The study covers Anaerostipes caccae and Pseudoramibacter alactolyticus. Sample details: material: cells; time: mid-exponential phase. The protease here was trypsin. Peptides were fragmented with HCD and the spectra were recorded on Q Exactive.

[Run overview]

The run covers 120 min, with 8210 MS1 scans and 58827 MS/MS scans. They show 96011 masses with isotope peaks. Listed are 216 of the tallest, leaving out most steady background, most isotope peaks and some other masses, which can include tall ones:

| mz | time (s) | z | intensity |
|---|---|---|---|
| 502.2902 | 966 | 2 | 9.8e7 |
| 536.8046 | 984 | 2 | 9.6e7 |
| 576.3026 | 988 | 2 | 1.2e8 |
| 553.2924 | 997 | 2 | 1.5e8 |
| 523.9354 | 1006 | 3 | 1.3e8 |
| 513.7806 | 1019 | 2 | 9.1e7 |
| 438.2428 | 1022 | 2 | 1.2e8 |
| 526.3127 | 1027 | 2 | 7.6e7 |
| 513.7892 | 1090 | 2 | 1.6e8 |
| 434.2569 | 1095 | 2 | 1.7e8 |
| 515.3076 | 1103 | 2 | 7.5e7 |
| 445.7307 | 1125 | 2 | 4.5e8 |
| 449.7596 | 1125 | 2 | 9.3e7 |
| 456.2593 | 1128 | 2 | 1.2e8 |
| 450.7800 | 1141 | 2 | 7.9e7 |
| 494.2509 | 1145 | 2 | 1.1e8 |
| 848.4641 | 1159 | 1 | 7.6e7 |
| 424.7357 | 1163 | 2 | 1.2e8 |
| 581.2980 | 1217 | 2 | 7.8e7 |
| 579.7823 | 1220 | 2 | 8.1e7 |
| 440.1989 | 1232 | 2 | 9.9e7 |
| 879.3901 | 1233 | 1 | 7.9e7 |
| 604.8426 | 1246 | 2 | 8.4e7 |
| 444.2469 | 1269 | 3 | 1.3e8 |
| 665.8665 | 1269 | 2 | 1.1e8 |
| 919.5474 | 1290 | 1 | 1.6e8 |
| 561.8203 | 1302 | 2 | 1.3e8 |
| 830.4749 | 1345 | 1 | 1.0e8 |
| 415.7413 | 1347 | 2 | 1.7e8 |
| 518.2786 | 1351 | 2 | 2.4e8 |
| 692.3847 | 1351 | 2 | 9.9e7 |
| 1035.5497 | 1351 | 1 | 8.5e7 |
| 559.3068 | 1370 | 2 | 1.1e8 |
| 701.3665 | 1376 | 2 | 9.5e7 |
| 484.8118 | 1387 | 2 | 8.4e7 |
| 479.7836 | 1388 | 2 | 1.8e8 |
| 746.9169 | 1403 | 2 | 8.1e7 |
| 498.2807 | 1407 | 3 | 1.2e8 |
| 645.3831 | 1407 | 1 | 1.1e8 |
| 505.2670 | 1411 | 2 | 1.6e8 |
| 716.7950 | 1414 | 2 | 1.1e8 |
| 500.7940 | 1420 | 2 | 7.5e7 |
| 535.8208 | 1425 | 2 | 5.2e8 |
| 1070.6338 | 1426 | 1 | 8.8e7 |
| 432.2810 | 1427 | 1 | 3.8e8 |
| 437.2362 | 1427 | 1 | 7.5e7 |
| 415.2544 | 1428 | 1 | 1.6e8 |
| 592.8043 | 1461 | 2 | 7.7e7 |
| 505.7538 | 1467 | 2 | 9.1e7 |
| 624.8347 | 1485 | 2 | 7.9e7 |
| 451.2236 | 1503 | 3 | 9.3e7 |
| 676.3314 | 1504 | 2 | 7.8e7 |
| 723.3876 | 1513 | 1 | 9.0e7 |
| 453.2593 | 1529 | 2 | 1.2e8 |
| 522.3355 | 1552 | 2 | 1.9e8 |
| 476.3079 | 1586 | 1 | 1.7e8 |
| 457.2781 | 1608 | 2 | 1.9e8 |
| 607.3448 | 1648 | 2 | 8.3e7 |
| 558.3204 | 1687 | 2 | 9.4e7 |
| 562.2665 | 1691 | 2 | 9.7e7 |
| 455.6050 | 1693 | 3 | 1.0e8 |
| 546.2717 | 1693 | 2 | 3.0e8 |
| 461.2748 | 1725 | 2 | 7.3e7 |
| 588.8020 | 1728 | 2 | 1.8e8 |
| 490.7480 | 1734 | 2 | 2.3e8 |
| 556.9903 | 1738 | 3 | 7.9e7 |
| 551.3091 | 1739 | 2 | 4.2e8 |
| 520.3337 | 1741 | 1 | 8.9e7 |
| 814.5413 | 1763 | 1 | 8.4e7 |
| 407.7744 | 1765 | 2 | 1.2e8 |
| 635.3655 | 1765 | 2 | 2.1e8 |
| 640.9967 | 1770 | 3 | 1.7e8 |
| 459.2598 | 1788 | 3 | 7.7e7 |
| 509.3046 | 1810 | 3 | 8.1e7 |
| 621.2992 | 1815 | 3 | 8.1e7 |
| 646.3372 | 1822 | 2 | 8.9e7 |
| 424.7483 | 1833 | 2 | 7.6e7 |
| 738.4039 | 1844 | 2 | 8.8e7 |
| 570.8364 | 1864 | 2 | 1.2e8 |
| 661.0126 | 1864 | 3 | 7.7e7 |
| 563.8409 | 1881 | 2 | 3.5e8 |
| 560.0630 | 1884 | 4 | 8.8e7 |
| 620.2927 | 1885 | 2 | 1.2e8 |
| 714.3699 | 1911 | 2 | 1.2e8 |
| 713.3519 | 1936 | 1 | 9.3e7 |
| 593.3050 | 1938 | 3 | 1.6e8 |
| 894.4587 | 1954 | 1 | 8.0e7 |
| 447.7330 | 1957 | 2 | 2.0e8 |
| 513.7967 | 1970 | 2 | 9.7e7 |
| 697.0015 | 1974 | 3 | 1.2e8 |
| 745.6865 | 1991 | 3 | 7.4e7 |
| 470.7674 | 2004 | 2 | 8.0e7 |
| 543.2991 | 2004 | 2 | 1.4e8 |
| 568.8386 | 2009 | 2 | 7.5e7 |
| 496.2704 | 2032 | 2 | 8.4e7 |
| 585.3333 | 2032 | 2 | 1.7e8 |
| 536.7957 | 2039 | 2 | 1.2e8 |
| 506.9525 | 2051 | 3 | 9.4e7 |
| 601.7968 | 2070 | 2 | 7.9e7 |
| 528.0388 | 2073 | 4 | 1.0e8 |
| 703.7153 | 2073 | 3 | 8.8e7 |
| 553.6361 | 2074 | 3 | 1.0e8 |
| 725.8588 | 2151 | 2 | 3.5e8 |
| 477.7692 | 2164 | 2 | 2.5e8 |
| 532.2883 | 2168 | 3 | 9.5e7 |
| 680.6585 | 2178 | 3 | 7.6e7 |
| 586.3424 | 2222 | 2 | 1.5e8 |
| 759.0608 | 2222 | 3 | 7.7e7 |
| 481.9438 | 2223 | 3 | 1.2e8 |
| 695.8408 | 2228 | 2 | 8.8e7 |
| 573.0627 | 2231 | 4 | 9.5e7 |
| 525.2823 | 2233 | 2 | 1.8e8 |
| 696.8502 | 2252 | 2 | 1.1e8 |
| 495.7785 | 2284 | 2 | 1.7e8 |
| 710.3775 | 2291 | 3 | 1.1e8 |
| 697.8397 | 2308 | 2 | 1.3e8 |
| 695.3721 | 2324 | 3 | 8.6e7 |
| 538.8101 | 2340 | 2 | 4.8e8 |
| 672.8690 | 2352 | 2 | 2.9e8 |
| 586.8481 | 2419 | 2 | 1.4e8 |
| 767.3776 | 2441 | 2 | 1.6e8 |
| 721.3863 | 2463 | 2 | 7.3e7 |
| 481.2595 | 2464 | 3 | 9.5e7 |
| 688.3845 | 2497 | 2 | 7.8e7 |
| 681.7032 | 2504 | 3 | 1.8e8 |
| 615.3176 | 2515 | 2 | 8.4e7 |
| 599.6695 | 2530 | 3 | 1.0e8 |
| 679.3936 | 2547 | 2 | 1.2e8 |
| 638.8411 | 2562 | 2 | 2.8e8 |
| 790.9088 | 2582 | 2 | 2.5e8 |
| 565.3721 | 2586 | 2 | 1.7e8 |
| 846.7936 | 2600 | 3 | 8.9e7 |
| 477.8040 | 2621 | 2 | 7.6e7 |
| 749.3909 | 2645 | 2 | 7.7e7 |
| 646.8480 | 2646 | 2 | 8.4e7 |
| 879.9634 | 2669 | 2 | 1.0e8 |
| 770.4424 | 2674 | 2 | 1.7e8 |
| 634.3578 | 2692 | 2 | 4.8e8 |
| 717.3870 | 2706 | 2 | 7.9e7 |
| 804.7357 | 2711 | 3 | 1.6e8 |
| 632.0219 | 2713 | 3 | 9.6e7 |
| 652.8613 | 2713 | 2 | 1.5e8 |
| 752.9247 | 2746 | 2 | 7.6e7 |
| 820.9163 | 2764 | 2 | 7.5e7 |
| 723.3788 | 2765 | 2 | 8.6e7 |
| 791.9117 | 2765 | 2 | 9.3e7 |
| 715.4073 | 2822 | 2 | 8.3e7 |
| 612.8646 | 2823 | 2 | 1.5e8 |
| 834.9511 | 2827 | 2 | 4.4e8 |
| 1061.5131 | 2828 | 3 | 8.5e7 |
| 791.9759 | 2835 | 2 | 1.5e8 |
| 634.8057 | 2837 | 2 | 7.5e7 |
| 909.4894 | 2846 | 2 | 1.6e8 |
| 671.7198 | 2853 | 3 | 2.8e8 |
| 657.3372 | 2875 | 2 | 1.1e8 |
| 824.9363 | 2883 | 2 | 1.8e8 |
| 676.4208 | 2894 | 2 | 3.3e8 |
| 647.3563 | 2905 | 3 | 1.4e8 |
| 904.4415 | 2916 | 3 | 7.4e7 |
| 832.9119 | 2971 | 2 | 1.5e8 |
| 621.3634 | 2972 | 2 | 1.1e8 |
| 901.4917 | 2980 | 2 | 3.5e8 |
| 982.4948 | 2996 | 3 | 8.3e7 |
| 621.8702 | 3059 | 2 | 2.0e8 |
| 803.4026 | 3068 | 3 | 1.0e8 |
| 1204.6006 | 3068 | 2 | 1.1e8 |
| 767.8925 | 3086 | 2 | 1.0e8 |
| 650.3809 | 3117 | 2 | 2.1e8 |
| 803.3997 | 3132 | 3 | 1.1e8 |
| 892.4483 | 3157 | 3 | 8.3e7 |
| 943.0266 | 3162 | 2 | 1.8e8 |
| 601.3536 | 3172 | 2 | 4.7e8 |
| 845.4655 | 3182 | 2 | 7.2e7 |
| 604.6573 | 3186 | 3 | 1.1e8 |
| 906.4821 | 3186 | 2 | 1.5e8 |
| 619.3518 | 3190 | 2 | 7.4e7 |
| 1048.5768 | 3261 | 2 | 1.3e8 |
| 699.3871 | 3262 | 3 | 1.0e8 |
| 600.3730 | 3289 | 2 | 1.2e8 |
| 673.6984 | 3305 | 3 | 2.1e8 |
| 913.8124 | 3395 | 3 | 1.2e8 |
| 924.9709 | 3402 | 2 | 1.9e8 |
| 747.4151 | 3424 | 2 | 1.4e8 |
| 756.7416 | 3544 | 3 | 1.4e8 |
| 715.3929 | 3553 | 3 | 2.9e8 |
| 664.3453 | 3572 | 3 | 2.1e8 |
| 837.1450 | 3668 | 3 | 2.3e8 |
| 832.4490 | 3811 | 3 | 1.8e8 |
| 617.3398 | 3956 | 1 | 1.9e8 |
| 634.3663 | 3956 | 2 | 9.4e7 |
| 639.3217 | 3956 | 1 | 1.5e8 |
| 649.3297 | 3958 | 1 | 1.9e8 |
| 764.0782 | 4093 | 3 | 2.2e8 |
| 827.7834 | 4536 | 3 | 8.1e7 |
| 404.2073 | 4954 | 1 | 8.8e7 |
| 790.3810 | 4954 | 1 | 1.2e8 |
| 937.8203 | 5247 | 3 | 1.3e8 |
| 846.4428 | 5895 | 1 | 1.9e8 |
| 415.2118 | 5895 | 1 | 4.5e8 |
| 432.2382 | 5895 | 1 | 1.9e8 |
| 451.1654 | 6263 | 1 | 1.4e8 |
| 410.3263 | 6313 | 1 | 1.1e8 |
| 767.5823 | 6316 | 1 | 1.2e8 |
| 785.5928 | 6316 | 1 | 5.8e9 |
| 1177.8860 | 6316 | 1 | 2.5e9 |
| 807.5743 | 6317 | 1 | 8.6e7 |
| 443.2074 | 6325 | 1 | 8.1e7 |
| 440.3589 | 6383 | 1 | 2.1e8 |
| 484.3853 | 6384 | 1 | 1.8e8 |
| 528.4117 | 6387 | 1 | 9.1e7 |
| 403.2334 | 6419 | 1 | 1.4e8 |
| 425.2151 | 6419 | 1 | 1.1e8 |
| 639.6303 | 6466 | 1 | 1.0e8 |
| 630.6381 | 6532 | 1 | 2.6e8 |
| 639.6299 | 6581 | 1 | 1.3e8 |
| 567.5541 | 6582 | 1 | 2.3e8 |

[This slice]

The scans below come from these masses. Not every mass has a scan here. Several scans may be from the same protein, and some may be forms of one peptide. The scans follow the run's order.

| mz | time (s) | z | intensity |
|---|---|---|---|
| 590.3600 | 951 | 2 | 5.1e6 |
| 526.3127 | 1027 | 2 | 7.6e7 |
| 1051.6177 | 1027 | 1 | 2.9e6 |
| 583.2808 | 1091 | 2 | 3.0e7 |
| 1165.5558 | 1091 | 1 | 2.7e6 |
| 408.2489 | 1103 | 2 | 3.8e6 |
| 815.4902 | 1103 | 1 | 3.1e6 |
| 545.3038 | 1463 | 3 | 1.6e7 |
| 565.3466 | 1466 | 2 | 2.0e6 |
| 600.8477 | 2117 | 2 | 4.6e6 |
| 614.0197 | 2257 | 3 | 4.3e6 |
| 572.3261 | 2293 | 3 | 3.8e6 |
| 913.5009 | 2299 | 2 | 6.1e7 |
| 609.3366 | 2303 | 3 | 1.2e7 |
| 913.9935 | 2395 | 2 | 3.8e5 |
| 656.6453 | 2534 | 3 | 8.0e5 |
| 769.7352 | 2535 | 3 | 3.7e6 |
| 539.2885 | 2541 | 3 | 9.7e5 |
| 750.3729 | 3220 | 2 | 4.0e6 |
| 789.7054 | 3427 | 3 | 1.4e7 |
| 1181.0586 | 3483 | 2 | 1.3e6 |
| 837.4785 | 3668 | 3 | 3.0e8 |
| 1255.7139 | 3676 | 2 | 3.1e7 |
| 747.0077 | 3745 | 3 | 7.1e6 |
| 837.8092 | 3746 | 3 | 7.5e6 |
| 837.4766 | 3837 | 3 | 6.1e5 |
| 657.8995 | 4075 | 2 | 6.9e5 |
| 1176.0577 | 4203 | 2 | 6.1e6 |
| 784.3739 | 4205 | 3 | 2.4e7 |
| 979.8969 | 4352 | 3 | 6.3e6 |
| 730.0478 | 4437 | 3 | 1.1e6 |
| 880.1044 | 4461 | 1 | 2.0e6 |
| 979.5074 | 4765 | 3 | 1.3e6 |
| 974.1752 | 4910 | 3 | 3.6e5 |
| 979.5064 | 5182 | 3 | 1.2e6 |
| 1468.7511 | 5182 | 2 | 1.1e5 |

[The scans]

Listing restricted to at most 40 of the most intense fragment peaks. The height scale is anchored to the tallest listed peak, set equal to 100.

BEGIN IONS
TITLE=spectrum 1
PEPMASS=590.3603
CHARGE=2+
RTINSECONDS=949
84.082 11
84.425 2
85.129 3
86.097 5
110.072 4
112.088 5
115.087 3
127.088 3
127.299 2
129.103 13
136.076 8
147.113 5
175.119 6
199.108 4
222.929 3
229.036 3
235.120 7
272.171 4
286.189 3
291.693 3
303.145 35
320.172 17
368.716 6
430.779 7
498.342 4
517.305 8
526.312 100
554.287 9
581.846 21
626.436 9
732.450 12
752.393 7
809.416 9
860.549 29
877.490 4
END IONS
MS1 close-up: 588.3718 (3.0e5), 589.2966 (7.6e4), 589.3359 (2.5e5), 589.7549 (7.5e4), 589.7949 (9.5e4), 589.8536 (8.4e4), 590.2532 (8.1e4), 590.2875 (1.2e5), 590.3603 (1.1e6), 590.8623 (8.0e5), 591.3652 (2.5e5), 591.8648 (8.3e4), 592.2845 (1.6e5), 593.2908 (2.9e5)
ID: YRPHPLLRK
Assignment confidence: confident, 98%
From: 3-hydroxybutyryl-CoA dehydrogenase (ANACAC_00254, B0M9N2, Anaerostipes caccae)
Matched peaks: {"b2-NH3": 303.145, "y7": 860.549, "precursor-NH3++": 581.846, "b2": 320.172, "y1-H2O": 129.103, "imm(K-NH3)": 84.082, "y5": 626.436, "b4": 554.287, "imm(Y)": 136.076, "b8++": 517.305, "internal PH": 235.120, "y7++": 430.779, "imm(L/I)": 86.097, "y1": 147.113, "imm(R-NH3)": 112.088, "b7": 877.490, "imm(H)": 110.072, "y2-NH3": 286.189}

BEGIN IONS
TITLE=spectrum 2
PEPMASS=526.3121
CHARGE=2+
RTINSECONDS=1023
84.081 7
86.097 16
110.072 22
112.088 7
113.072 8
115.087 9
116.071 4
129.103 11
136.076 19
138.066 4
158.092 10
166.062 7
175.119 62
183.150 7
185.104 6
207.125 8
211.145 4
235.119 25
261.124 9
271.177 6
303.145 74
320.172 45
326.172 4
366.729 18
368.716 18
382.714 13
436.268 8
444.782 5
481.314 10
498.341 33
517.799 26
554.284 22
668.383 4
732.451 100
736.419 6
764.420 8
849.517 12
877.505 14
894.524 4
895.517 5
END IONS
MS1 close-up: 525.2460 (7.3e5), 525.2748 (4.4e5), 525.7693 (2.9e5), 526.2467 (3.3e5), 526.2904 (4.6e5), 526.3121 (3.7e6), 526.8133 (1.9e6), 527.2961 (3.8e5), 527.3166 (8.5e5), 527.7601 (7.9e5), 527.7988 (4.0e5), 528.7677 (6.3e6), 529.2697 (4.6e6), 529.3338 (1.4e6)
Relative to scan 1, this peptide measures about 128.10 Da lighter. Shared peaks include that scan's b2, b4 and b7. Moved by the same mass, divided by the ion's charge: scan 1's y5 to 498.341 (y4 here), y7 to 732.451 (y6 here), y7++ to 366.729 (y6++ here).
ID: YRPHPLLR
Assignment confidence: confident, 99%
From: 3-hydroxybutyryl-CoA dehydrogenase (ANACAC_00254, B0M9N2, Anaerostipes caccae)
Matched peaks: {"y6": 732.451, "b2-NH3": 303.145, "y1": 175.119, "b2": 320.172, "y4": 498.341, "precursor-NH3++": 517.799, "internal PH": 235.119, "b4": 554.284, "imm(H)": 110.072, "imm(Y)": 136.076, "y6++": 366.729, "imm(L/I)": 86.097, "b7": 877.505, "b6++": 382.714, "y4-NH3": 481.314, "y1-NH3": 158.092, "b6": 764.420, "y7-NH3++": 436.268, "internal PH-CO": 207.125, "imm(R-NH3)": 112.088, "internal PL-CO": 183.150, "y2-NH3": 271.177, "y7++": 444.782, "b5++": 326.172, "internal PL": 211.145}

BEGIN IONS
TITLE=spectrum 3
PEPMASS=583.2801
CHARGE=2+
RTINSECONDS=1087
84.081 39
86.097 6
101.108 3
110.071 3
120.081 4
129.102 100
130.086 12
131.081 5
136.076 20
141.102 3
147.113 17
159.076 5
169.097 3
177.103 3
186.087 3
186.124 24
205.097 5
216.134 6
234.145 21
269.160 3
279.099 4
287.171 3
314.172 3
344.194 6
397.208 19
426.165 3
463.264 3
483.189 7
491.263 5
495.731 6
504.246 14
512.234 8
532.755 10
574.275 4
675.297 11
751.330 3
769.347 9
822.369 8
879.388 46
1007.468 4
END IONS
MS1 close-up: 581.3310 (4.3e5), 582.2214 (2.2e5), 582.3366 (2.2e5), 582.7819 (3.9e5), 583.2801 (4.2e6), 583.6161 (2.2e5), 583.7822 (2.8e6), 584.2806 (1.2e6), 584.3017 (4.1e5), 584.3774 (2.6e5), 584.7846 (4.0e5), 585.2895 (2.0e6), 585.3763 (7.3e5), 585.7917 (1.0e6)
ID: TGKGFYDYSK
Assignment confidence: confident, 99%
From: 3-hydroxybutyryl-CoA dehydrogenase (ANACAC_00254, B0M9N2, Anaerostipes caccae)
Matched peaks: {"y1-H2O": 129.102, "y7": 879.388, "imm(K-NH3)": 84.081, "internal GK": 186.124, "y2": 234.145, "imm(Y)": 136.076, "y3": 397.208, "y1": 147.113, "y8++": 504.246, "y1-NH3": 130.086, "y5": 675.297, "y9++": 532.755, "b7": 769.347, "y4": 512.234, "y6": 822.369, "internal GFYD": 483.189, "b4": 344.194, "y2-H2O": 216.134, "y8-NH3++": 495.731, "a2": 131.081, "b2": 159.076, "internal GF": 205.097, "b5": 491.263, "internal YD": 279.099, "precursor-H2O++": 574.275, "imm(F)": 120.081, "internal GF-CO": 177.103, "imm(K)": 101.108, "b3": 287.171, "b3-H2O": 269.160, "internal FYD": 426.165, "a5": 463.264}

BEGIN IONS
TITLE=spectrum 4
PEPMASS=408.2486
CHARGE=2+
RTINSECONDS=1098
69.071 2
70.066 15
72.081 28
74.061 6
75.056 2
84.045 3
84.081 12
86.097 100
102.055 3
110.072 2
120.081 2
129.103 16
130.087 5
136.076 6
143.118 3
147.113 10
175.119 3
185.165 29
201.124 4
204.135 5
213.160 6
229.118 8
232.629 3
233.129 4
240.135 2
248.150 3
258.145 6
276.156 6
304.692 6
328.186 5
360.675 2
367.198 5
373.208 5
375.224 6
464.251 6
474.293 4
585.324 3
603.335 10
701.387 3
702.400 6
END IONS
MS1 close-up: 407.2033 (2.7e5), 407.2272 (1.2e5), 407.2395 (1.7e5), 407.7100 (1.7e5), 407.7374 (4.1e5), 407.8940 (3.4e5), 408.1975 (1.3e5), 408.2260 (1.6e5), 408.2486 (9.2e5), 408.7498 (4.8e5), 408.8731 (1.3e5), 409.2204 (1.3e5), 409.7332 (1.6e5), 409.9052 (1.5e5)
ID: LVEVVEK
Assignment confidence: confident, 99%
From: Small ribosomal subunit protein uS17 (rpsQ, B0MGU6, Anaerostipes caccae)
Matched peaks: {"imm(L/I)": 86.097, "a2": 185.165, "imm(V)": 72.081, "y1-H2O": 129.103, "imm(K-NH3)": 84.081, "y1": 147.113, "y5": 603.335, "internal VE": 229.118, "y3": 375.224, "b2": 213.160, "y2": 276.156, "y2-H2O": 258.145, "y6": 702.400, "internal VEV": 328.186, "y1-NH3": 130.087, "internal VE-CO": 201.124, "y4": 474.293, "imm(E-H2O)": 84.045, "imm(E)": 102.055, "y5-H2O": 585.324}

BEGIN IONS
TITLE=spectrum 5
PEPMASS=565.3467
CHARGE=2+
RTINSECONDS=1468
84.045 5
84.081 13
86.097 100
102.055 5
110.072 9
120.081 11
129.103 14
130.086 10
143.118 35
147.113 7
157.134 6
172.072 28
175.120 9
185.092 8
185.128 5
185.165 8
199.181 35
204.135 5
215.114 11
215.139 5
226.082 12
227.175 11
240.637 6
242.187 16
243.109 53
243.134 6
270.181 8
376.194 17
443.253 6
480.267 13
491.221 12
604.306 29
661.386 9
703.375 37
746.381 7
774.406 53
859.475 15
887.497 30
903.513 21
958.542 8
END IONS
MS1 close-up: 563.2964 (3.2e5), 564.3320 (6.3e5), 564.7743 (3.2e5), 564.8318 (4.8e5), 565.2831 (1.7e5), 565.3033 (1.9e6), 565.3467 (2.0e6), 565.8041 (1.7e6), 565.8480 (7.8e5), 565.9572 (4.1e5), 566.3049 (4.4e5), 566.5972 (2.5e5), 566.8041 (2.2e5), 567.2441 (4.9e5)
ID: IIEISKEIGK
Assignment confidence: probable, 90%
From: 3-hydroxybutyryl-CoA dehydrogenase (ANACAC_00254, B0M9N2, Anaerostipes caccae)
Matched peaks: {"imm(L/I)": 86.097, "a2": 199.181, "y8": 903.513, "y1-H2O": 129.103, "imm(K-NH3)": 84.081, "b2": 227.175, "y1-NH3": 130.086, "y6": 661.386, "y1": 147.113, "y8-H2O++": 443.253, "y2": 204.135, "imm(E)": 102.055, "imm(E-H2O)": 84.045}
Likely also present: NGALAVIDNSR (2+, m/z 565.30): b2 172.072, y1 175.120, b3 243.109, y3 376.194, y4 491.221, y5 604.306, y6 703.375, y7 774.406, y8 887.497

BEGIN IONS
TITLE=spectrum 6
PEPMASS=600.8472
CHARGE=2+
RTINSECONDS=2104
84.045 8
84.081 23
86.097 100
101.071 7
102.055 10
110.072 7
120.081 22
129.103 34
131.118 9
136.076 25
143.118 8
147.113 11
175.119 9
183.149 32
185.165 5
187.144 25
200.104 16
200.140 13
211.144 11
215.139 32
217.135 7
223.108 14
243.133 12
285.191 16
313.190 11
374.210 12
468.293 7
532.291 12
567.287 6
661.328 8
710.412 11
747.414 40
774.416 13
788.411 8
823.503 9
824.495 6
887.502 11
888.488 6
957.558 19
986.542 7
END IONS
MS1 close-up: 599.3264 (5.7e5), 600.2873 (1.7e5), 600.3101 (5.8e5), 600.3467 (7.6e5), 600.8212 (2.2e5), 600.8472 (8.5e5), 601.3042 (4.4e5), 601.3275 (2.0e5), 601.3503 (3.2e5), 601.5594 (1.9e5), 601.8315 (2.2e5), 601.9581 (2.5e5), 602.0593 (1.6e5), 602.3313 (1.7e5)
ID: AGAIILEPIM(ox)R selected as M+1
Assignment confidence: probable, 90%
From: Elongation factor G (fusA, B0MHE9, Anaerostipes caccae)
Matched peaks: {"imm(L/I)": 86.097, "b3": 200.104, "a4": 285.191, "y6": 774.416, "y4": 532.291, "b4": 313.190, "y7": 887.502, "imm(E)": 102.055, "y7-CH4SO": 823.503, "y1": 175.119, "imm(E-H2O)": 84.045, "y5": 661.328, "y4-CH4SO": 468.293, "a2": 101.071}

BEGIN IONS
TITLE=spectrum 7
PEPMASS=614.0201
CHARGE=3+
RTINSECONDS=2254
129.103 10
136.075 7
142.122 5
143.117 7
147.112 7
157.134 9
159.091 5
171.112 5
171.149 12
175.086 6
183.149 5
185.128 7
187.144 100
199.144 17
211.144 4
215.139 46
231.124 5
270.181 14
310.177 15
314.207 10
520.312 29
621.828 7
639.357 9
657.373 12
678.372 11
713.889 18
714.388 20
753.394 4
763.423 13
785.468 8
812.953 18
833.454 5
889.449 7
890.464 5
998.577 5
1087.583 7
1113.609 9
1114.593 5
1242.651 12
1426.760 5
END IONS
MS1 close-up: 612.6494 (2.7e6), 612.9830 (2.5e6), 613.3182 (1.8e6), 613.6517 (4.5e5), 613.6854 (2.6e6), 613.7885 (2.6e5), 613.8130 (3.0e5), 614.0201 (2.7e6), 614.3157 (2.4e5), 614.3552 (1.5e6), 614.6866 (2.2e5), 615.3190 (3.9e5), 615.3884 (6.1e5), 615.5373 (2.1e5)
ID: TIVVAIEDNVKHPLYK selected as M+1
Assignment confidence: confident, 99%
From: Small ribosomal subunit protein uS17 (rpsQ, B0MGU6, Anaerostipes caccae)
Matched peaks: {"a2": 187.144, "b2": 215.139, "y4": 520.312, "y12++ 13C": 714.388, "y14++": 812.953, "y12++": 713.889, "internal VV": 199.144, "y2": 310.177, "internal VVA": 270.181, "y13++": 763.423, "internal VV-CO": 171.149, "y5": 657.373, "y10": 1242.651, "y11++": 678.372, "y1-H2O": 129.103, "b3": 314.207, "internal AI-CO": 157.134, "y9": 1113.609, "y6": 785.468, "y1": 147.112, "internal AI": 185.128, "internal VA-CO": 143.117, "y10++": 621.828, "imm(Y)": 136.075, "y12": 1426.760, "y8": 998.577, "internal VA": 171.112, "internal PL-CO": 183.149, "internal PL": 211.144}

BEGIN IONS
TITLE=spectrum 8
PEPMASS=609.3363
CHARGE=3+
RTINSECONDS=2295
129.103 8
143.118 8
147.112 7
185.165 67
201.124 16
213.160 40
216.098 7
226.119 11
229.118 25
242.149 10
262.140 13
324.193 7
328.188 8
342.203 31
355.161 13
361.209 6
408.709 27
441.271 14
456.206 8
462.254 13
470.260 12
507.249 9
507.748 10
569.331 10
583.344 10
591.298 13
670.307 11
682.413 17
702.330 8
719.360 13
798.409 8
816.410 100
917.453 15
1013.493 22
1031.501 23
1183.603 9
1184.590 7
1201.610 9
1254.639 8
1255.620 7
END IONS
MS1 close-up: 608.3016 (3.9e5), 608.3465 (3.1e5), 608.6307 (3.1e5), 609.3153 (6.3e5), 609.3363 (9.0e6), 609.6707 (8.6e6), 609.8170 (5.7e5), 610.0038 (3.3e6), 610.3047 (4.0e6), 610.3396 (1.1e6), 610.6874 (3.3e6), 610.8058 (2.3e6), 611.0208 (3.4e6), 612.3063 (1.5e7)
ID: LVEVIAGINTPQETVDK
Assignment confidence: confident, 99%
From: 3-hydroxybutyryl-CoA dehydrogenase (ANACAC_00254, B0M9N2, Anaerostipes caccae)
Matched peaks: {"y7": 816.410, "a2": 185.165, "b2": 213.160, "b3": 342.203, "y7++": 408.709, "internal VE": 229.118, "y9": 1031.501, "y9-H2O": 1013.493, "b7": 682.413, "internal TV": 201.124, "y8": 917.453, "b4": 441.271, "y2": 262.140, "y4": 462.254, "internal PQE": 355.161, "y5": 591.298, "y6": 719.360, "internal PQ": 226.119, "internal PQETVD": 670.307, "internal IAG": 242.149, "y9-H2O++ 13C": 507.748, "y9-H2O++": 507.249, "y11": 1201.610, "y11-H2O": 1183.603, "y6-NH3": 702.330, "y1-H2O": 129.103, "internal VEV": 328.188, "internal TPQE": 456.206, "y12-H2O": 1254.639, "y1": 147.112, "y11-NH3": 1184.590, "y12-NH3": 1255.620, "b3-H2O": 324.193, "internal NT": 216.098, "y3": 361.209}

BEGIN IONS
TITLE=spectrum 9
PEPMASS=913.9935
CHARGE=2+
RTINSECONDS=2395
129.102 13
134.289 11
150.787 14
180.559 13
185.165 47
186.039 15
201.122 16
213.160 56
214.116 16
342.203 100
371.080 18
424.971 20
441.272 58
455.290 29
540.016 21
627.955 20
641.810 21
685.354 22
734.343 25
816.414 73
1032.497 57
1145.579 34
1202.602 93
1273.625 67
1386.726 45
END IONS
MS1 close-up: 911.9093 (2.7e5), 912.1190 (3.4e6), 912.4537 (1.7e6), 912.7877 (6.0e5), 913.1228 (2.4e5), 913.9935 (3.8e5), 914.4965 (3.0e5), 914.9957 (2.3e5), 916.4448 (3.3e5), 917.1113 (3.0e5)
Against scan 8, the neutral mass is about 0.99 Da heavier. The peaks in common include scan 8's b2, b3, b4 and y7. Shifted by that mass: scan 8's y9 to 1032.497, y11 to 1202.602.
ID: LVEVIAGIN(deam)TPQETVDK
Assignment confidence: probable, 95%
From: 3-hydroxybutyryl-CoA dehydrogenase (ANACAC_00254, B0M9N2, Anaerostipes caccae)
Matched peaks: {"b3": 342.203, "y11": 1202.602, "y7": 816.414, "y12": 1273.625, "b4": 441.272, "y9": 1032.497, "b2": 213.160, "a2": 185.165, "y13": 1386.726, "y10": 1145.579, "y13-NH3++": 685.354, "internal TV": 201.122, "y1-H2O": 129.102}

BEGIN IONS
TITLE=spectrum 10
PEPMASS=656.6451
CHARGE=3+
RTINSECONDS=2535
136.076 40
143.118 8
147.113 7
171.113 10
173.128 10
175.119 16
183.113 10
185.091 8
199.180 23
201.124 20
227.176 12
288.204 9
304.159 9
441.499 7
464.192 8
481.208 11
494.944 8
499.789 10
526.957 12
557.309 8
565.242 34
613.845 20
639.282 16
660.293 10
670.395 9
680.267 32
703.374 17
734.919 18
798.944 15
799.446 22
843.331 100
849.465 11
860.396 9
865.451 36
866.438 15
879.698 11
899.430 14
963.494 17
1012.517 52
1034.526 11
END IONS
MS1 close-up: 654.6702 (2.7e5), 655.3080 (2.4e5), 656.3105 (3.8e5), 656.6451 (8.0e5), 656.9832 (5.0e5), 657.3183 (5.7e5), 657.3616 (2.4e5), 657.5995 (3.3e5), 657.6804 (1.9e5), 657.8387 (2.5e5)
ID: IIASHDLDFIYDTC(cam)ER
Assignment confidence: confident, 99%
From: ABC transporter, ATP-binding protein (ANACAC_01937, B0MEE2, Anaerostipes caccae)
Matched peaks: {"y6": 843.331, "b9": 1012.517, "imm(Y)": 136.076, "b8": 865.451, "y4": 565.242, "y5": 680.267, "a2": 199.180, "y1": 175.119, "b2": 227.176, "y2": 304.159, "y3": 464.192}

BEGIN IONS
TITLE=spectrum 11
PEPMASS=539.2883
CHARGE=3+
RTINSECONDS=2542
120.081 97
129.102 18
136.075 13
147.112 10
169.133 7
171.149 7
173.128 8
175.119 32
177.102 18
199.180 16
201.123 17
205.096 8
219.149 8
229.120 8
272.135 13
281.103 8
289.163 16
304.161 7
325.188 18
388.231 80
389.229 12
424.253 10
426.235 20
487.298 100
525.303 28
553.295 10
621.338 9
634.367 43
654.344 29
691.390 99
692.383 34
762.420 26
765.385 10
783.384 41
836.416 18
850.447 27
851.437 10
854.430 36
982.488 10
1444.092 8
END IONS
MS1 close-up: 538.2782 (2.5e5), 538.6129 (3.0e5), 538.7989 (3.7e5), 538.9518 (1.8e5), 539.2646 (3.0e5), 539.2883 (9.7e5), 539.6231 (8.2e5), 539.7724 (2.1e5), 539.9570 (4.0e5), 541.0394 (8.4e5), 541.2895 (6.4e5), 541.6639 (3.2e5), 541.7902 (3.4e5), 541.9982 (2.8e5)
ID: TPVQVEEAAGFVVNR
Assignment confidence: confident, 98%
From: 3-hydroxybutyryl-CoA dehydrogenase (ANACAC_00254, B0M9N2, Anaerostipes caccae)
Matched peaks: {"y4": 487.298, "y6": 691.390, "imm(F)": 120.081, "y3": 388.231, "y5": 634.367, "b7": 783.384, "b8": 854.430, "y1": 175.119, "b6": 654.344, "b5": 525.303, "y7": 762.420, "b4": 426.235, "internal PVQ": 325.188, "internal GF-CO": 177.102, "b8-H2O": 836.416, "internal VE-CO": 201.123, "y2": 289.163, "y2-NH3": 272.135, "internal PVQV": 424.253, "b10": 982.488, "internal PVQVE": 553.295, "b7-H2O": 765.385, "internal GF": 205.096, "internal VE": 229.120}

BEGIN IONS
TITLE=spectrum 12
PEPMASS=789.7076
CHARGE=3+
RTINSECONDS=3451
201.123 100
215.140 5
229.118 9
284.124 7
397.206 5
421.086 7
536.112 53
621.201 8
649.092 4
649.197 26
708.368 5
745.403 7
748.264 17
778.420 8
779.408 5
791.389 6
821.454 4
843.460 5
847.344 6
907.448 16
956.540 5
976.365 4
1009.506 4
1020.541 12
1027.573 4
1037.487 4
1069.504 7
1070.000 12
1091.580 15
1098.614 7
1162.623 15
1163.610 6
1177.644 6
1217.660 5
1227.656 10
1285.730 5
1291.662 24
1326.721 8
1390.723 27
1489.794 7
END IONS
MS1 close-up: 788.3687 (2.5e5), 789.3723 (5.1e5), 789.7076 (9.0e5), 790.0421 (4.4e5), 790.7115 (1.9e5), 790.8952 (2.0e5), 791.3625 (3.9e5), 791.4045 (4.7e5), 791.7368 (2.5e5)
ID: IC(cam)TDC(cam)DLVVEAAIENM(ox)EIKK
Assignment confidence: probable, 90%
From: 3-hydroxybutyryl-CoA dehydrogenase (ANACAC_00254, B0M9N2, Anaerostipes caccae)
Matched peaks: {"y12": 1390.723, "y11": 1291.662, "y7": 907.448, "y10": 1162.623, "y9": 1091.580, "y8": 1020.541, "y11-CH4SO": 1227.656, "y6": 778.420, "y10-CH4SO": 1098.614, "y13++": 745.403, "y13": 1489.794, "y7-CH4SO": 843.460, "y8-CH4SO": 956.540}

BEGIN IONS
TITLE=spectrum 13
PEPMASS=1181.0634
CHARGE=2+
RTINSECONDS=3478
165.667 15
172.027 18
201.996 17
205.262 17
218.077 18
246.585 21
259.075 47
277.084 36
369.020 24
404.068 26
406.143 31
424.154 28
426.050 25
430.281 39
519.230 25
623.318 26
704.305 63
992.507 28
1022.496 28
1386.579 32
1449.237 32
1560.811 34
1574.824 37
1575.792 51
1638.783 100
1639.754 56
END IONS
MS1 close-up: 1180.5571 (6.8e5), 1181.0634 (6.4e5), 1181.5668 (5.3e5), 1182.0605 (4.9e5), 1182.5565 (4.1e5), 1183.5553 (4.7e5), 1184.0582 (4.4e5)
ID: unassigned

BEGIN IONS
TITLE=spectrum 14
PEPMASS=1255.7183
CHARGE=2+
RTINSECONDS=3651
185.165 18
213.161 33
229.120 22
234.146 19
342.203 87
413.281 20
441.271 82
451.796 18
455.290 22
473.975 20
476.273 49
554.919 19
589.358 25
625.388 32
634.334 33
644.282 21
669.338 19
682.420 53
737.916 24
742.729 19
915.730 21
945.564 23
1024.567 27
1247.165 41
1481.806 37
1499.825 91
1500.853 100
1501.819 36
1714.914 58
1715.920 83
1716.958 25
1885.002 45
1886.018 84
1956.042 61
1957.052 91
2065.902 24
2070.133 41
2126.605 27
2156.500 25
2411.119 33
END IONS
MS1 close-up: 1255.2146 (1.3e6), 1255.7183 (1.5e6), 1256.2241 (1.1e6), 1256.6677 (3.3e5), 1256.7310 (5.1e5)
Compared with scan 9, the neutral mass is about 683.45 Da heavier. Shared peaks include that scan's b2, b3 and b4. Moved by the same mass: scan 9's y9 to 1715.920 (y15 here), y11 to 1886.018 (y17 here), y12 to 1957.052 (y18 here), y13 to 2070.133 (y19 here).
ID: LVEVIAGIN(deam)TPQETVDKIIEISK
Assignment confidence: possible, 55%
Other possibilities: LVEVIAGINTPQETVDKIIEISK selected as M+1 (unlikely, 30%)
From: 3-hydroxybutyryl-CoA dehydrogenase (ANACAC_00254, B0M9N2, Anaerostipes caccae)
Matched peaks, assuming the first: {"y18": 1957.052, "y13": 1499.825, "b3": 342.203, "y17": 1886.018, "y15": 1715.920, "b4": 441.271, "b7": 682.420, "y4": 476.273, "y19": 2070.133, "y13-H2O": 1481.806, "b2": 213.161, "b6": 625.388, "y5": 589.358, "y8": 945.564, "internal VE": 229.120, "y2": 234.146, "a2": 185.165}

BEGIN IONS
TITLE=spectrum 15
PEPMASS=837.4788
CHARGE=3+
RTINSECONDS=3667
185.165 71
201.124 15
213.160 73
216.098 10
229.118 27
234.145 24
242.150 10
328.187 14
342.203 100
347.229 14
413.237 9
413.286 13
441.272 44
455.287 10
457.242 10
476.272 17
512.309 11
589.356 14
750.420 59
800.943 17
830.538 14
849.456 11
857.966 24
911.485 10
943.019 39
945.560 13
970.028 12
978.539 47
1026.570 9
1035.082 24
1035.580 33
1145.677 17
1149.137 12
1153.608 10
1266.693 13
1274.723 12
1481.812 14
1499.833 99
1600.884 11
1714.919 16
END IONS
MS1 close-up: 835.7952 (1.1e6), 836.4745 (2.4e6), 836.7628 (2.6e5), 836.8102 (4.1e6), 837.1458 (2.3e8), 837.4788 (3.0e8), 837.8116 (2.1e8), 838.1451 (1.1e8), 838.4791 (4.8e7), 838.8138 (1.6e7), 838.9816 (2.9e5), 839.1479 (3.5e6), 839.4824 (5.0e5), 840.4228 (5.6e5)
ID: LVEVIAGINTPQETVDKIIEISK selected as M+1
Assignment confidence: confident, 99%
From: 3-hydroxybutyryl-CoA dehydrogenase (ANACAC_00254, B0M9N2, Anaerostipes caccae)
Matched peaks: {"b3": 342.203, "y13": 1499.833, "b2": 213.160, "a2": 185.165, "y13++": 750.420, "y18++": 978.539, "b4": 441.272, "y17++": 943.019, "y19++ 13C": 1035.580, "internal VE": 229.118, "y2": 234.145, "y19++": 1035.082, "y15++": 857.966, "y4": 476.272, "y10": 1145.677, "y14++": 800.943, "y15": 1714.919, "internal TV": 201.124, "internal VEV": 328.187, "y13-H2O": 1481.812, "y7": 830.538, "y5": 589.356, "y3": 347.229, "y8": 945.560, "y11": 1274.723, "y21++": 1149.137, "y18-NH3++": 970.028, "y14": 1600.884, "y15-NH3++": 849.456, "internal NT": 216.098, "internal IAG": 242.150, "y19-NH3++": 1026.570, "internal EVIA": 413.237}

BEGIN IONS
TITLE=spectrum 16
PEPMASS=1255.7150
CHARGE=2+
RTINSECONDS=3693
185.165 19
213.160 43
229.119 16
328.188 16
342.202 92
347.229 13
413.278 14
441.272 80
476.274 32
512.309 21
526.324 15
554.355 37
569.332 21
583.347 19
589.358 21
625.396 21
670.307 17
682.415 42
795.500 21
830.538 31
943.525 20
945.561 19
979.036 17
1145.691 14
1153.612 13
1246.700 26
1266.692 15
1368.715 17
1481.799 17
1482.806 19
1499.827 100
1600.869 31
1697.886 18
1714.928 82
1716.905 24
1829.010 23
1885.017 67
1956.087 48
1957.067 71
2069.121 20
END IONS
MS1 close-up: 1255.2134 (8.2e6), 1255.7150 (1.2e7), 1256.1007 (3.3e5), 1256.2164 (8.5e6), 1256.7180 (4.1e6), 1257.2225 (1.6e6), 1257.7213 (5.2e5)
ID: LVEVIAGINTPQETVDKIIEISK selected as M+1
Assignment confidence: confident, 99%
From: 3-hydroxybutyryl-CoA dehydrogenase (ANACAC_00254, B0M9N2, Anaerostipes caccae)
Matched peaks: {"y13": 1499.827, "b3": 342.202, "y15": 1714.928, "b4": 441.272, "y17": 1885.017, "y18": 1956.087, "b2": 213.160, "b7": 682.415, "b5": 554.355, "y4": 476.274, "y14": 1600.869, "y7": 830.538, "precursor-NH3++": 1246.700, "b6": 625.396, "b8": 795.500, "y5": 589.358, "y13-NH3": 1482.806, "a2": 185.165, "y8": 945.561, "y15-NH3": 1697.886, "internal PQETVD": 670.307, "internal VEV": 328.188, "internal VE": 229.119, "a4": 413.278, "y10": 1145.691, "y3": 347.229}

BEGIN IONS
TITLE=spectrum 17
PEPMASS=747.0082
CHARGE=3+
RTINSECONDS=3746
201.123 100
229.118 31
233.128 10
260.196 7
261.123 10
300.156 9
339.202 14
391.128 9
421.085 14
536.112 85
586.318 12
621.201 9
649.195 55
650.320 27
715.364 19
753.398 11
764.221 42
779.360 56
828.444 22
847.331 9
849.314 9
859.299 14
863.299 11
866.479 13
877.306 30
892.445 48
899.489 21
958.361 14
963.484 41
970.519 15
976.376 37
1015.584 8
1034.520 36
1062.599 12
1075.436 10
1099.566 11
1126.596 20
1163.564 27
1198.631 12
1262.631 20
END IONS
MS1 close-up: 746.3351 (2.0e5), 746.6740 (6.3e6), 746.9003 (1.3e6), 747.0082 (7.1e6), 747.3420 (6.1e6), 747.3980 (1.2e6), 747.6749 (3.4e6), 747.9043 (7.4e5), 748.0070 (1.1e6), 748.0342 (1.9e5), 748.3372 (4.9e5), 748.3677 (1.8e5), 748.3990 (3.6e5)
Against scan 12, this peptide measures about 128.10 Da lighter. Shifted by that mass: that scan's y6 to 650.320 (y5 here), y7 to 779.360 (y6 here), y8 to 892.445 (y7 here), y9 to 963.484 (y8 here), y10 to 1034.520 (y9 here).
ID: IC(cam)TDC(cam)DLVVEAAIENM(ox)EIK
Assignment confidence: probable, 90%
From: 3-hydroxybutyryl-CoA dehydrogenase (ANACAC_00254, B0M9N2, Anaerostipes caccae)
Matched peaks: {"y6": 779.360, "y7": 892.445, "y8": 963.484, "y9": 1034.520, "y5": 650.320, "y10": 1163.564, "y7-CH4SO": 828.444, "y8-CH4SO": 899.489, "y11": 1262.631, "y6-CH4SO": 715.364, "y9-CH4SO": 970.519, "y11-CH4SO": 1198.631, "y5-CH4SO": 586.318, "y10-CH4SO": 1099.566, "internal VEA": 300.156, "internal ENM(ox)": 391.128, "y2": 260.196}

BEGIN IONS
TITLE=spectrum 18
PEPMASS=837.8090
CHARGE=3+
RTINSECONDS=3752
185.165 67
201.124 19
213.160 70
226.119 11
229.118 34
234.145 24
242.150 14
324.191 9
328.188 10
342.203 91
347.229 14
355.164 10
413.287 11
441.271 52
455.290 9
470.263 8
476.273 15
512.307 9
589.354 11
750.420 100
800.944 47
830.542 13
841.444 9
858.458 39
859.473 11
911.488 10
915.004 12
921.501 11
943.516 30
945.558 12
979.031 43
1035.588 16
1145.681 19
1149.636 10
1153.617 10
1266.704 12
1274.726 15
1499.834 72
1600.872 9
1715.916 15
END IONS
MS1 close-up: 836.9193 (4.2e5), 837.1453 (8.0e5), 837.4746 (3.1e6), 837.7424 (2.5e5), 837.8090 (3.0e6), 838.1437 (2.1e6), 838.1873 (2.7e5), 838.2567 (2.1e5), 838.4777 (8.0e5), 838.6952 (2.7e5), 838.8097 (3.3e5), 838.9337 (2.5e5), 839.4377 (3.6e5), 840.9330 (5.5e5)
ID: LVEVIAGIN(deam)TPQETVDKIIEISK selected as M+1
Assignment confidence: probable, 90%
From: 3-hydroxybutyryl-CoA dehydrogenase (ANACAC_00254, B0M9N2, Anaerostipes caccae)
Matched peaks: {"y13++": 750.420, "b3": 342.203, "y13": 1499.834, "b2": 213.160, "a2": 185.165, "b4": 441.271, "y14++": 800.944, "y18++": 979.031, "y15++": 858.458, "internal VE": 229.118, "y17++": 943.516, "y2": 234.145, "y10": 1145.681, "internal TV": 201.124, "y15": 1715.916, "y4": 476.273, "y11": 1274.726, "internal IAG": 242.150, "y3": 347.229, "y7": 830.542, "y8": 945.558, "y16++": 915.004, "y5": 589.354, "internal PQ": 226.119, "y21++": 1149.636, "internal VEV": 328.188, "internal PQE": 355.164, "b3-H2O": 324.191, "y14": 1600.872}

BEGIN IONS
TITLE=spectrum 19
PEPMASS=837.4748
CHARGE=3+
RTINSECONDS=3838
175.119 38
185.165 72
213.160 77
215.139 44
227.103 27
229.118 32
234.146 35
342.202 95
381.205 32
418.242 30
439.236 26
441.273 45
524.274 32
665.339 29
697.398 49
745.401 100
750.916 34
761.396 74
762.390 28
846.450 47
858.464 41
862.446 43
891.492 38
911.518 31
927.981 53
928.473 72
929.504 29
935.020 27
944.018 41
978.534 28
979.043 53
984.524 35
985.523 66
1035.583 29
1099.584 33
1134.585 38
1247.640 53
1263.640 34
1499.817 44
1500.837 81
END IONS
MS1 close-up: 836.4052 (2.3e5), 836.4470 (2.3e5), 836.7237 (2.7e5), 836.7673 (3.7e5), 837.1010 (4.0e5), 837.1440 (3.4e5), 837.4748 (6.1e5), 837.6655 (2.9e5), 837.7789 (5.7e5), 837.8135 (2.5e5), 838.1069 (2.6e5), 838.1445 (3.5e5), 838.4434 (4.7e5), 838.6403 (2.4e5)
Relative to scan 9, this peptide measures about 683.43 Da heavier. Shared peaks include that scan's b2, b3 and b4.
ID: LVEVIAGINTPQ(deam)ETVDKIIEISK
Assignment confidence: likely, 75%
From: 3-hydroxybutyryl-CoA dehydrogenase (ANACAC_00254, B0M9N2, Anaerostipes caccae), if the peptide is right
Matched peaks: {"b3": 342.202, "y13": 1500.837, "b2": 213.160, "a2": 185.165, "y18++": 979.043, "b4": 441.273, "y15++": 858.464, "y2": 234.146, "y13++": 750.916, "y19++": 1035.583, "y17-NH3++": 935.020}

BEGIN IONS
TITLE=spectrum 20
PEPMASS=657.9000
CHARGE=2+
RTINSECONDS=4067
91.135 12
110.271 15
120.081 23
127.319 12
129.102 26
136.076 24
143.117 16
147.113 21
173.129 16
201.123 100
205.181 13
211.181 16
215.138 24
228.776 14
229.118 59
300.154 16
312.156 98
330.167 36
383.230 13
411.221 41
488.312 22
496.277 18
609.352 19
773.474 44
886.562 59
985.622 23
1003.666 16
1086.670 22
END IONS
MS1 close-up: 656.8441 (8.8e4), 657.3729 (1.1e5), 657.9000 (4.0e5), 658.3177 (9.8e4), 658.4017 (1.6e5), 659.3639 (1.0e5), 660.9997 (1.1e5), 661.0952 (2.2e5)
ID: DLTVITIADLIK
Assignment confidence: confident, 99%
From: Riboflavin biosynthesis protein RibBA (ribB, E6MEE4, Pseudoramibacter alactolyticus)
Matched peaks: {"a2": 201.123, "b3-H2O": 312.156, "b2": 229.118, "y8": 886.562, "y7": 773.474, "b4-H2O": 411.221, "b3": 330.167, "y1-H2O": 129.102, "internal LT": 215.138, "y9": 985.622, "y4": 488.312, "y10": 1086.670, "y1": 147.113, "internal IAD": 300.154}

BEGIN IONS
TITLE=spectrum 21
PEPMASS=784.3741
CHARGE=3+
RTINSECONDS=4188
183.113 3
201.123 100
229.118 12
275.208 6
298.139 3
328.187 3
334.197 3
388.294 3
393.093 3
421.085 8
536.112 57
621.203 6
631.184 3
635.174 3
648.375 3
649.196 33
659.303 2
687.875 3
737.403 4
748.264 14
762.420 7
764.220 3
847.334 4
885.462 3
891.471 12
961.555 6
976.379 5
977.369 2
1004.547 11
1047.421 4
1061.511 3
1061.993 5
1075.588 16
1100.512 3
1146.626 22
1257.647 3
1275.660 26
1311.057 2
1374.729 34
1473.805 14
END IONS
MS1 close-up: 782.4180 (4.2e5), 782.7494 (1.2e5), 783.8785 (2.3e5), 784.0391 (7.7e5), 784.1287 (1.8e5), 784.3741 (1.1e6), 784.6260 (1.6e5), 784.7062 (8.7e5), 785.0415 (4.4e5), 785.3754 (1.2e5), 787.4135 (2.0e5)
Compared with scan 12, this peptide measures about 16.00 Da lighter. Moved by the same mass: scan 12's y6 to 762.420, y8 to 1004.547, y9 to 1075.588, y10 to 1146.626, y11 to 1275.660.
ID: IC(cam)TDC(cam)DLVVEAAIENMEIKK
Assignment confidence: probable, 90%
From: 3-hydroxybutyryl-CoA dehydrogenase (ANACAC_00254, B0M9N2, Anaerostipes caccae)
Matched peaks: {"y12": 1374.729, "y11": 1275.660, "y10": 1146.626, "y9": 1075.588, "y13": 1473.805, "y7": 891.471, "y8": 1004.547, "y6": 762.420, "y2": 275.208, "y13++": 737.403, "internal DLV": 328.187, "y3": 388.294, "y12++": 687.875, "y11-H2O": 1257.647, "y5": 648.375}

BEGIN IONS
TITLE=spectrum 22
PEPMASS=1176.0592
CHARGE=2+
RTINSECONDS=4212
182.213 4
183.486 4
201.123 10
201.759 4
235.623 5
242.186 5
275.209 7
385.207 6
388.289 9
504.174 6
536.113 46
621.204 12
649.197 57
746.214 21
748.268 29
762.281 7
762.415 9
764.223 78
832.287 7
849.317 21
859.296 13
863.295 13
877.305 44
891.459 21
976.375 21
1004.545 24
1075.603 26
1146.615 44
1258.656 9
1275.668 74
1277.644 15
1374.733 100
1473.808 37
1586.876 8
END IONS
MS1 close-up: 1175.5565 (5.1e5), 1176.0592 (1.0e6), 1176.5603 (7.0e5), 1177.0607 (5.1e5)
Same neutral mass as scan 21, in a different charge state and at about the same time. The peaks in common include scan 21's y6, y7, y8, y9, y10, y11, y12 and y13.
ID: IC(cam)TDC(cam)DLVVEAAIENMEIKK
Assignment confidence: probable, 90%
From: 3-hydroxybutyryl-CoA dehydrogenase (ANACAC_00254, B0M9N2, Anaerostipes caccae)
Matched peaks: {"y12": 1374.733, "y11": 1275.668, "y10": 1146.615, "y13": 1473.808, "y9": 1075.603, "y8": 1004.545, "y7": 891.459, "y6": 762.415, "y11-NH3": 1258.656, "y3": 388.289, "y14": 1586.876, "y2": 275.209, "internal EAAI": 385.207, "internal DC(cam)DL": 504.174, "internal IK": 242.186}

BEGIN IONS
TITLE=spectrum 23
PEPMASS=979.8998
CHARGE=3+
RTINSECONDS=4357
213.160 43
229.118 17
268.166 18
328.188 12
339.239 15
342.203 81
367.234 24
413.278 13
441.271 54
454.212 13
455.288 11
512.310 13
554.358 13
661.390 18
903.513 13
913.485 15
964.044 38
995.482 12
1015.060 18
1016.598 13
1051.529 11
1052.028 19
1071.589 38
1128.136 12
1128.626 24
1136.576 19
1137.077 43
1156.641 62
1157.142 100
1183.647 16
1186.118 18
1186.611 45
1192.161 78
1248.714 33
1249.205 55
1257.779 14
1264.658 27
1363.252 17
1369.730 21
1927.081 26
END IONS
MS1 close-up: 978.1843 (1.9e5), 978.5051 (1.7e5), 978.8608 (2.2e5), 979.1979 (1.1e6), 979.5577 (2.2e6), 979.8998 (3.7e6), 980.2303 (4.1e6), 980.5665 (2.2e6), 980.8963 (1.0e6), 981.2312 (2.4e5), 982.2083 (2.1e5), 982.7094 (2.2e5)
ID: LVEVIAGINTPQETVDKIIEISKEIGK selected as M+1
Assignment confidence: probable, 90%
From: 3-hydroxybutyryl-CoA dehydrogenase (ANACAC_00254, B0M9N2, Anaerostipes caccae)
Matched peaks: {"y21++ 13C": 1157.142, "b3": 342.203, "y22++": 1192.161, "y21++": 1156.641, "b4": 441.271, "b2": 213.160, "y19++": 1071.589, "y17++": 964.044, "y17": 1927.081, "y6": 661.390, "internal VE": 229.118, "y22-NH3++": 1183.647, "y11": 1257.779, "y8": 903.513, "a4": 413.278, "y9": 1016.598, "b5": 554.358, "y20++": 1128.136, "internal VEV": 328.188}

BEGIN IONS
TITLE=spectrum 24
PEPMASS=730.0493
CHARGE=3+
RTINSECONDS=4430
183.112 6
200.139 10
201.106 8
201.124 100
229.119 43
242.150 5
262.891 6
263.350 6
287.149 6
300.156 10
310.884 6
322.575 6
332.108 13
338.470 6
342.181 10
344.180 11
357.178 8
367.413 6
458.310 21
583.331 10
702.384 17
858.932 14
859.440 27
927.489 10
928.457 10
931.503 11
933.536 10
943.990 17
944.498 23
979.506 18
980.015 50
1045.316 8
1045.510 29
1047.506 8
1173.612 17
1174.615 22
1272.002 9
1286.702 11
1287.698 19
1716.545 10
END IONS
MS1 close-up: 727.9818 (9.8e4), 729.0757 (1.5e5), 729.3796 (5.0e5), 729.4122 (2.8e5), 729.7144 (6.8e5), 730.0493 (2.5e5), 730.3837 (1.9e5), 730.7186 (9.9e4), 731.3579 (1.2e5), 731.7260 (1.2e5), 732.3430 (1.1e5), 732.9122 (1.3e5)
ID: unassigned

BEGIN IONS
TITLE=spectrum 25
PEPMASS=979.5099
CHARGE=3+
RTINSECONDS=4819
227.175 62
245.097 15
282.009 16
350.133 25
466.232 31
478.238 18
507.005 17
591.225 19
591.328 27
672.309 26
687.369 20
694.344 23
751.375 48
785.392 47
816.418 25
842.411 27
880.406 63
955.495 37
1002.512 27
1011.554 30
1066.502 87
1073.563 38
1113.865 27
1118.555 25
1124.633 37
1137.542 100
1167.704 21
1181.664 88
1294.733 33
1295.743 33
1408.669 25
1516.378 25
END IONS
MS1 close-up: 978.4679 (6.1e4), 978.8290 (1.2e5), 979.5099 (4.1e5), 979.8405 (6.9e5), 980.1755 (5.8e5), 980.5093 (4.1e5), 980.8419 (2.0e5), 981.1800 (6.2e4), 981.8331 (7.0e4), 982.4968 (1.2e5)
ID: ILIPM(ox)INEAIGIYADGVASVEGIDTAM(ox)K
Assignment confidence: probable, 90%
From: 3-hydroxybutyryl-CoA dehydrogenase (ANACAC_00254, B0M9N2, Anaerostipes caccae)
Matched peaks: {"y11": 1137.542, "b11": 1181.664, "y10": 1066.502, "y8": 880.406, "b2": 227.175, "y7": 751.375, "b10": 1124.633, "b12 13C": 1295.743, "b12": 1294.733, "y4": 466.232, "b9": 1011.554, "y10-CH4SO": 1002.512, "internal YAD": 350.133, "y14": 1408.669, "y6": 694.344, "y7-CH4SO": 687.369, "internal PM(ox)": 245.097}

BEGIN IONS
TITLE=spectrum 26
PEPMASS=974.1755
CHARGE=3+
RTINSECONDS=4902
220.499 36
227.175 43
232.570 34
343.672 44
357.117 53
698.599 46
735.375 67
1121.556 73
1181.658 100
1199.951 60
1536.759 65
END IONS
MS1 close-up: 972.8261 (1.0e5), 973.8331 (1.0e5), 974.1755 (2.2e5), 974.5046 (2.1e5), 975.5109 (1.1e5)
Relative to scan 25, the neutral mass is about 16.00 Da lighter. The peaks in common include that scan's b2 and b11. Shifted by that mass: scan 25's y7 to 735.375, y11 to 1121.556.
ID: ILIPM(ox)INEAIGIYADGVASVEGIDTAMK
Assignment confidence: possible, 60%
From: 3-hydroxybutyryl-CoA dehydrogenase (ANACAC_00254, B0M9N2, Anaerostipes caccae), if the peptide is right
Matched peaks: {"b11": 1181.658, "y11": 1121.556, "y7": 735.375, "b2": 227.175}

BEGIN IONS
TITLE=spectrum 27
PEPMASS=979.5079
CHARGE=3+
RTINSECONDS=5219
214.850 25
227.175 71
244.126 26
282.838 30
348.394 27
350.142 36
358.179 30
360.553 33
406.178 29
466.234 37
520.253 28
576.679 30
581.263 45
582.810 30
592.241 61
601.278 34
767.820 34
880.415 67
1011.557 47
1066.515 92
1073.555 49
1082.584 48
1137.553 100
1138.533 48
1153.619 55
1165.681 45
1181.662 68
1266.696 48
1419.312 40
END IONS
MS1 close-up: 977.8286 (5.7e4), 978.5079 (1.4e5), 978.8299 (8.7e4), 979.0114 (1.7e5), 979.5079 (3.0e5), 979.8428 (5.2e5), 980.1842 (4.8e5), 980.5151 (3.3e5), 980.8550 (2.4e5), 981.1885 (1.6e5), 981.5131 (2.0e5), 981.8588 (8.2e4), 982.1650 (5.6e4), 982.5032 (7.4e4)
The same precursor as scan 25, but 7 min later. Shared peaks include scan 25's b2, b9, b11, y4, y8, y10 and y11.
ID: ILIPM(ox)INEAIGIYADGVASVEGIDTAM(ox)K
Assignment confidence: probable, 90%
From: 3-hydroxybutyryl-CoA dehydrogenase (ANACAC_00254, B0M9N2, Anaerostipes caccae)
Matched peaks: {"y11": 1137.553, "y10": 1066.515, "b2": 227.175, "b11": 1181.662, "y8": 880.415, "y11-CH4SO": 1073.555, "b9": 1011.557, "y5": 581.263, "y4": 466.234, "internal IPM(ox)": 358.179}

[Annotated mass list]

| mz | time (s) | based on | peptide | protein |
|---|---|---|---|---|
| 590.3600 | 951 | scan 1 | YRPHPLLRK | 3-hydroxybutyryl-CoA dehydrogenase (B0M9N2) |
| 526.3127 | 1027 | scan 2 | YRPHPLLR | 3-hydroxybutyryl-CoA dehydrogenase (B0M9N2) |
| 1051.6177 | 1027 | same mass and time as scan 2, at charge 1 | YRPHPLLR | 3-hydroxybutyryl-CoA dehydrogenase (B0M9N2) |
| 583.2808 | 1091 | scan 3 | TGKGFYDYSK | 3-hydroxybutyryl-CoA dehydrogenase (B0M9N2) |
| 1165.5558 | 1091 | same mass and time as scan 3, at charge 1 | TGKGFYDYSK | 3-hydroxybutyryl-CoA dehydrogenase (B0M9N2) |
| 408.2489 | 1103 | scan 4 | LVEVVEK | rpsQ |
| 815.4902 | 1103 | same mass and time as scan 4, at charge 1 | LVEVVEK | rpsQ |
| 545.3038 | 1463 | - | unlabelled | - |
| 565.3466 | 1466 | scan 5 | IIEISKEIGK | 3-hydroxybutyryl-CoA dehydrogenase (B0M9N2) |
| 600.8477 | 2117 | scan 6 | AGAIILEPIM(ox)R selected as M+1 | fusA |
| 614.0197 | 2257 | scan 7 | TIVVAIEDNVKHPLYK selected as M+1 | rpsQ |
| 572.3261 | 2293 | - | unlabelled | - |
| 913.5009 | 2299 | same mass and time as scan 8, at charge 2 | LVEVIAGINTPQETVDK | 3-hydroxybutyryl-CoA dehydrogenase (B0M9N2) |
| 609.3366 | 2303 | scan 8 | LVEVIAGINTPQETVDK | 3-hydroxybutyryl-CoA dehydrogenase (B0M9N2) |
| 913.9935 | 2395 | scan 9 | LVEVIAGIN(deam)TPQETVDK | 3-hydroxybutyryl-CoA dehydrogenase (B0M9N2) |
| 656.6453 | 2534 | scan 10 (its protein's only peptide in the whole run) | IIASHDLDFIYDTC(cam)ER | ABC transporter, ATP-binding protein (B0MEE2) (rests on one peptide) |
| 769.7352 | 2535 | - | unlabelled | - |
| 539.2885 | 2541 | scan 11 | TPVQVEEAAGFVVNR | 3-hydroxybutyryl-CoA dehydrogenase (B0M9N2) |
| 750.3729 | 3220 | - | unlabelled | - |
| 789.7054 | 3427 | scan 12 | IC(cam)TDC(cam)DLVVEAAIENM(ox)EIKK | 3-hydroxybutyryl-CoA dehydrogenase (B0M9N2) |
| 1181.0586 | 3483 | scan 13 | unlabelled | - |
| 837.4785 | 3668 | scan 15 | LVEVIAGINTPQETVDKIIEISK selected as M+1 | 3-hydroxybutyryl-CoA dehydrogenase (B0M9N2) |
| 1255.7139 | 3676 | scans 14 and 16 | LVEVIAGINTPQETVDKIIEISK selected as M+1 | 3-hydroxybutyryl-CoA dehydrogenase (B0M9N2) |
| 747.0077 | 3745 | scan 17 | IC(cam)TDC(cam)DLVVEAAIENM(ox)EIK | 3-hydroxybutyryl-CoA dehydrogenase (B0M9N2) |
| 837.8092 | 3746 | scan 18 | LVEVIAGIN(deam)TPQETVDKIIEISK selected as M+1 | 3-hydroxybutyryl-CoA dehydrogenase (B0M9N2) |
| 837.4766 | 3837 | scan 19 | LVEVIAGINTPQ(deam)ETVDKIIEISK (uncertain) | 3-hydroxybutyryl-CoA dehydrogenase (B0M9N2), if the peptide is right |
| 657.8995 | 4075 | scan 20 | DLTVITIADLIK | ribB |
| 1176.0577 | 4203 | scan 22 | IC(cam)TDC(cam)DLVVEAAIENMEIKK | 3-hydroxybutyryl-CoA dehydrogenase (B0M9N2) |
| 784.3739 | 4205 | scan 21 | IC(cam)TDC(cam)DLVVEAAIENMEIKK | 3-hydroxybutyryl-CoA dehydrogenase (B0M9N2) |
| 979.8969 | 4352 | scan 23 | LVEVIAGINTPQETVDKIIEISKEIGK selected as M+1 | 3-hydroxybutyryl-CoA dehydrogenase (B0M9N2) |
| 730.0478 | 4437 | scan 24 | unlabelled | - |
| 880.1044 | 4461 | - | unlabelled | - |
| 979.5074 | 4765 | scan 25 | ILIPM(ox)INEAIGIYADGVASVEGIDTAM(ox)K | 3-hydroxybutyryl-CoA dehydrogenase (B0M9N2) |
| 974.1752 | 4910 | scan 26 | ILIPM(ox)INEAIGIYADGVASVEGIDTAMK (uncertain) | 3-hydroxybutyryl-CoA dehydrogenase (B0M9N2), if the peptide is right |
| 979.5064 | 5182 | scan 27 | ILIPM(ox)INEAIGIYADGVASVEGIDTAM(ox)K | 3-hydroxybutyryl-CoA dehydrogenase (B0M9N2) |
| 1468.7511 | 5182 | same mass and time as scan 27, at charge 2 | ILIPM(ox)INEAIGIYADGVASVEGIDTAM(ox)K | 3-hydroxybutyryl-CoA dehydrogenase (B0M9N2) |

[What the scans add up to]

- Scans 1, 2, 3, 5, 8, 9, 11, 12, 14, 15, 16, 17, 18, 21, 22, 23, 25 and 27: 11 peptides of 3-hydroxybutyryl-CoA dehydrogenase (ANACAC_00254, B0M9N2, Anaerostipes caccae). These scans cover residues 76-95, 145-214, 251-259 and 270-279 of its 279 residues. Scans 19 and 26 may belong here too.
- Scans 4 and 7: 2 peptides of Small ribosomal subunit protein uS17 (rpsQ, B0MGU6, Anaerostipes caccae). These scans cover residues 21-36 and 76-82 of its 84 residues.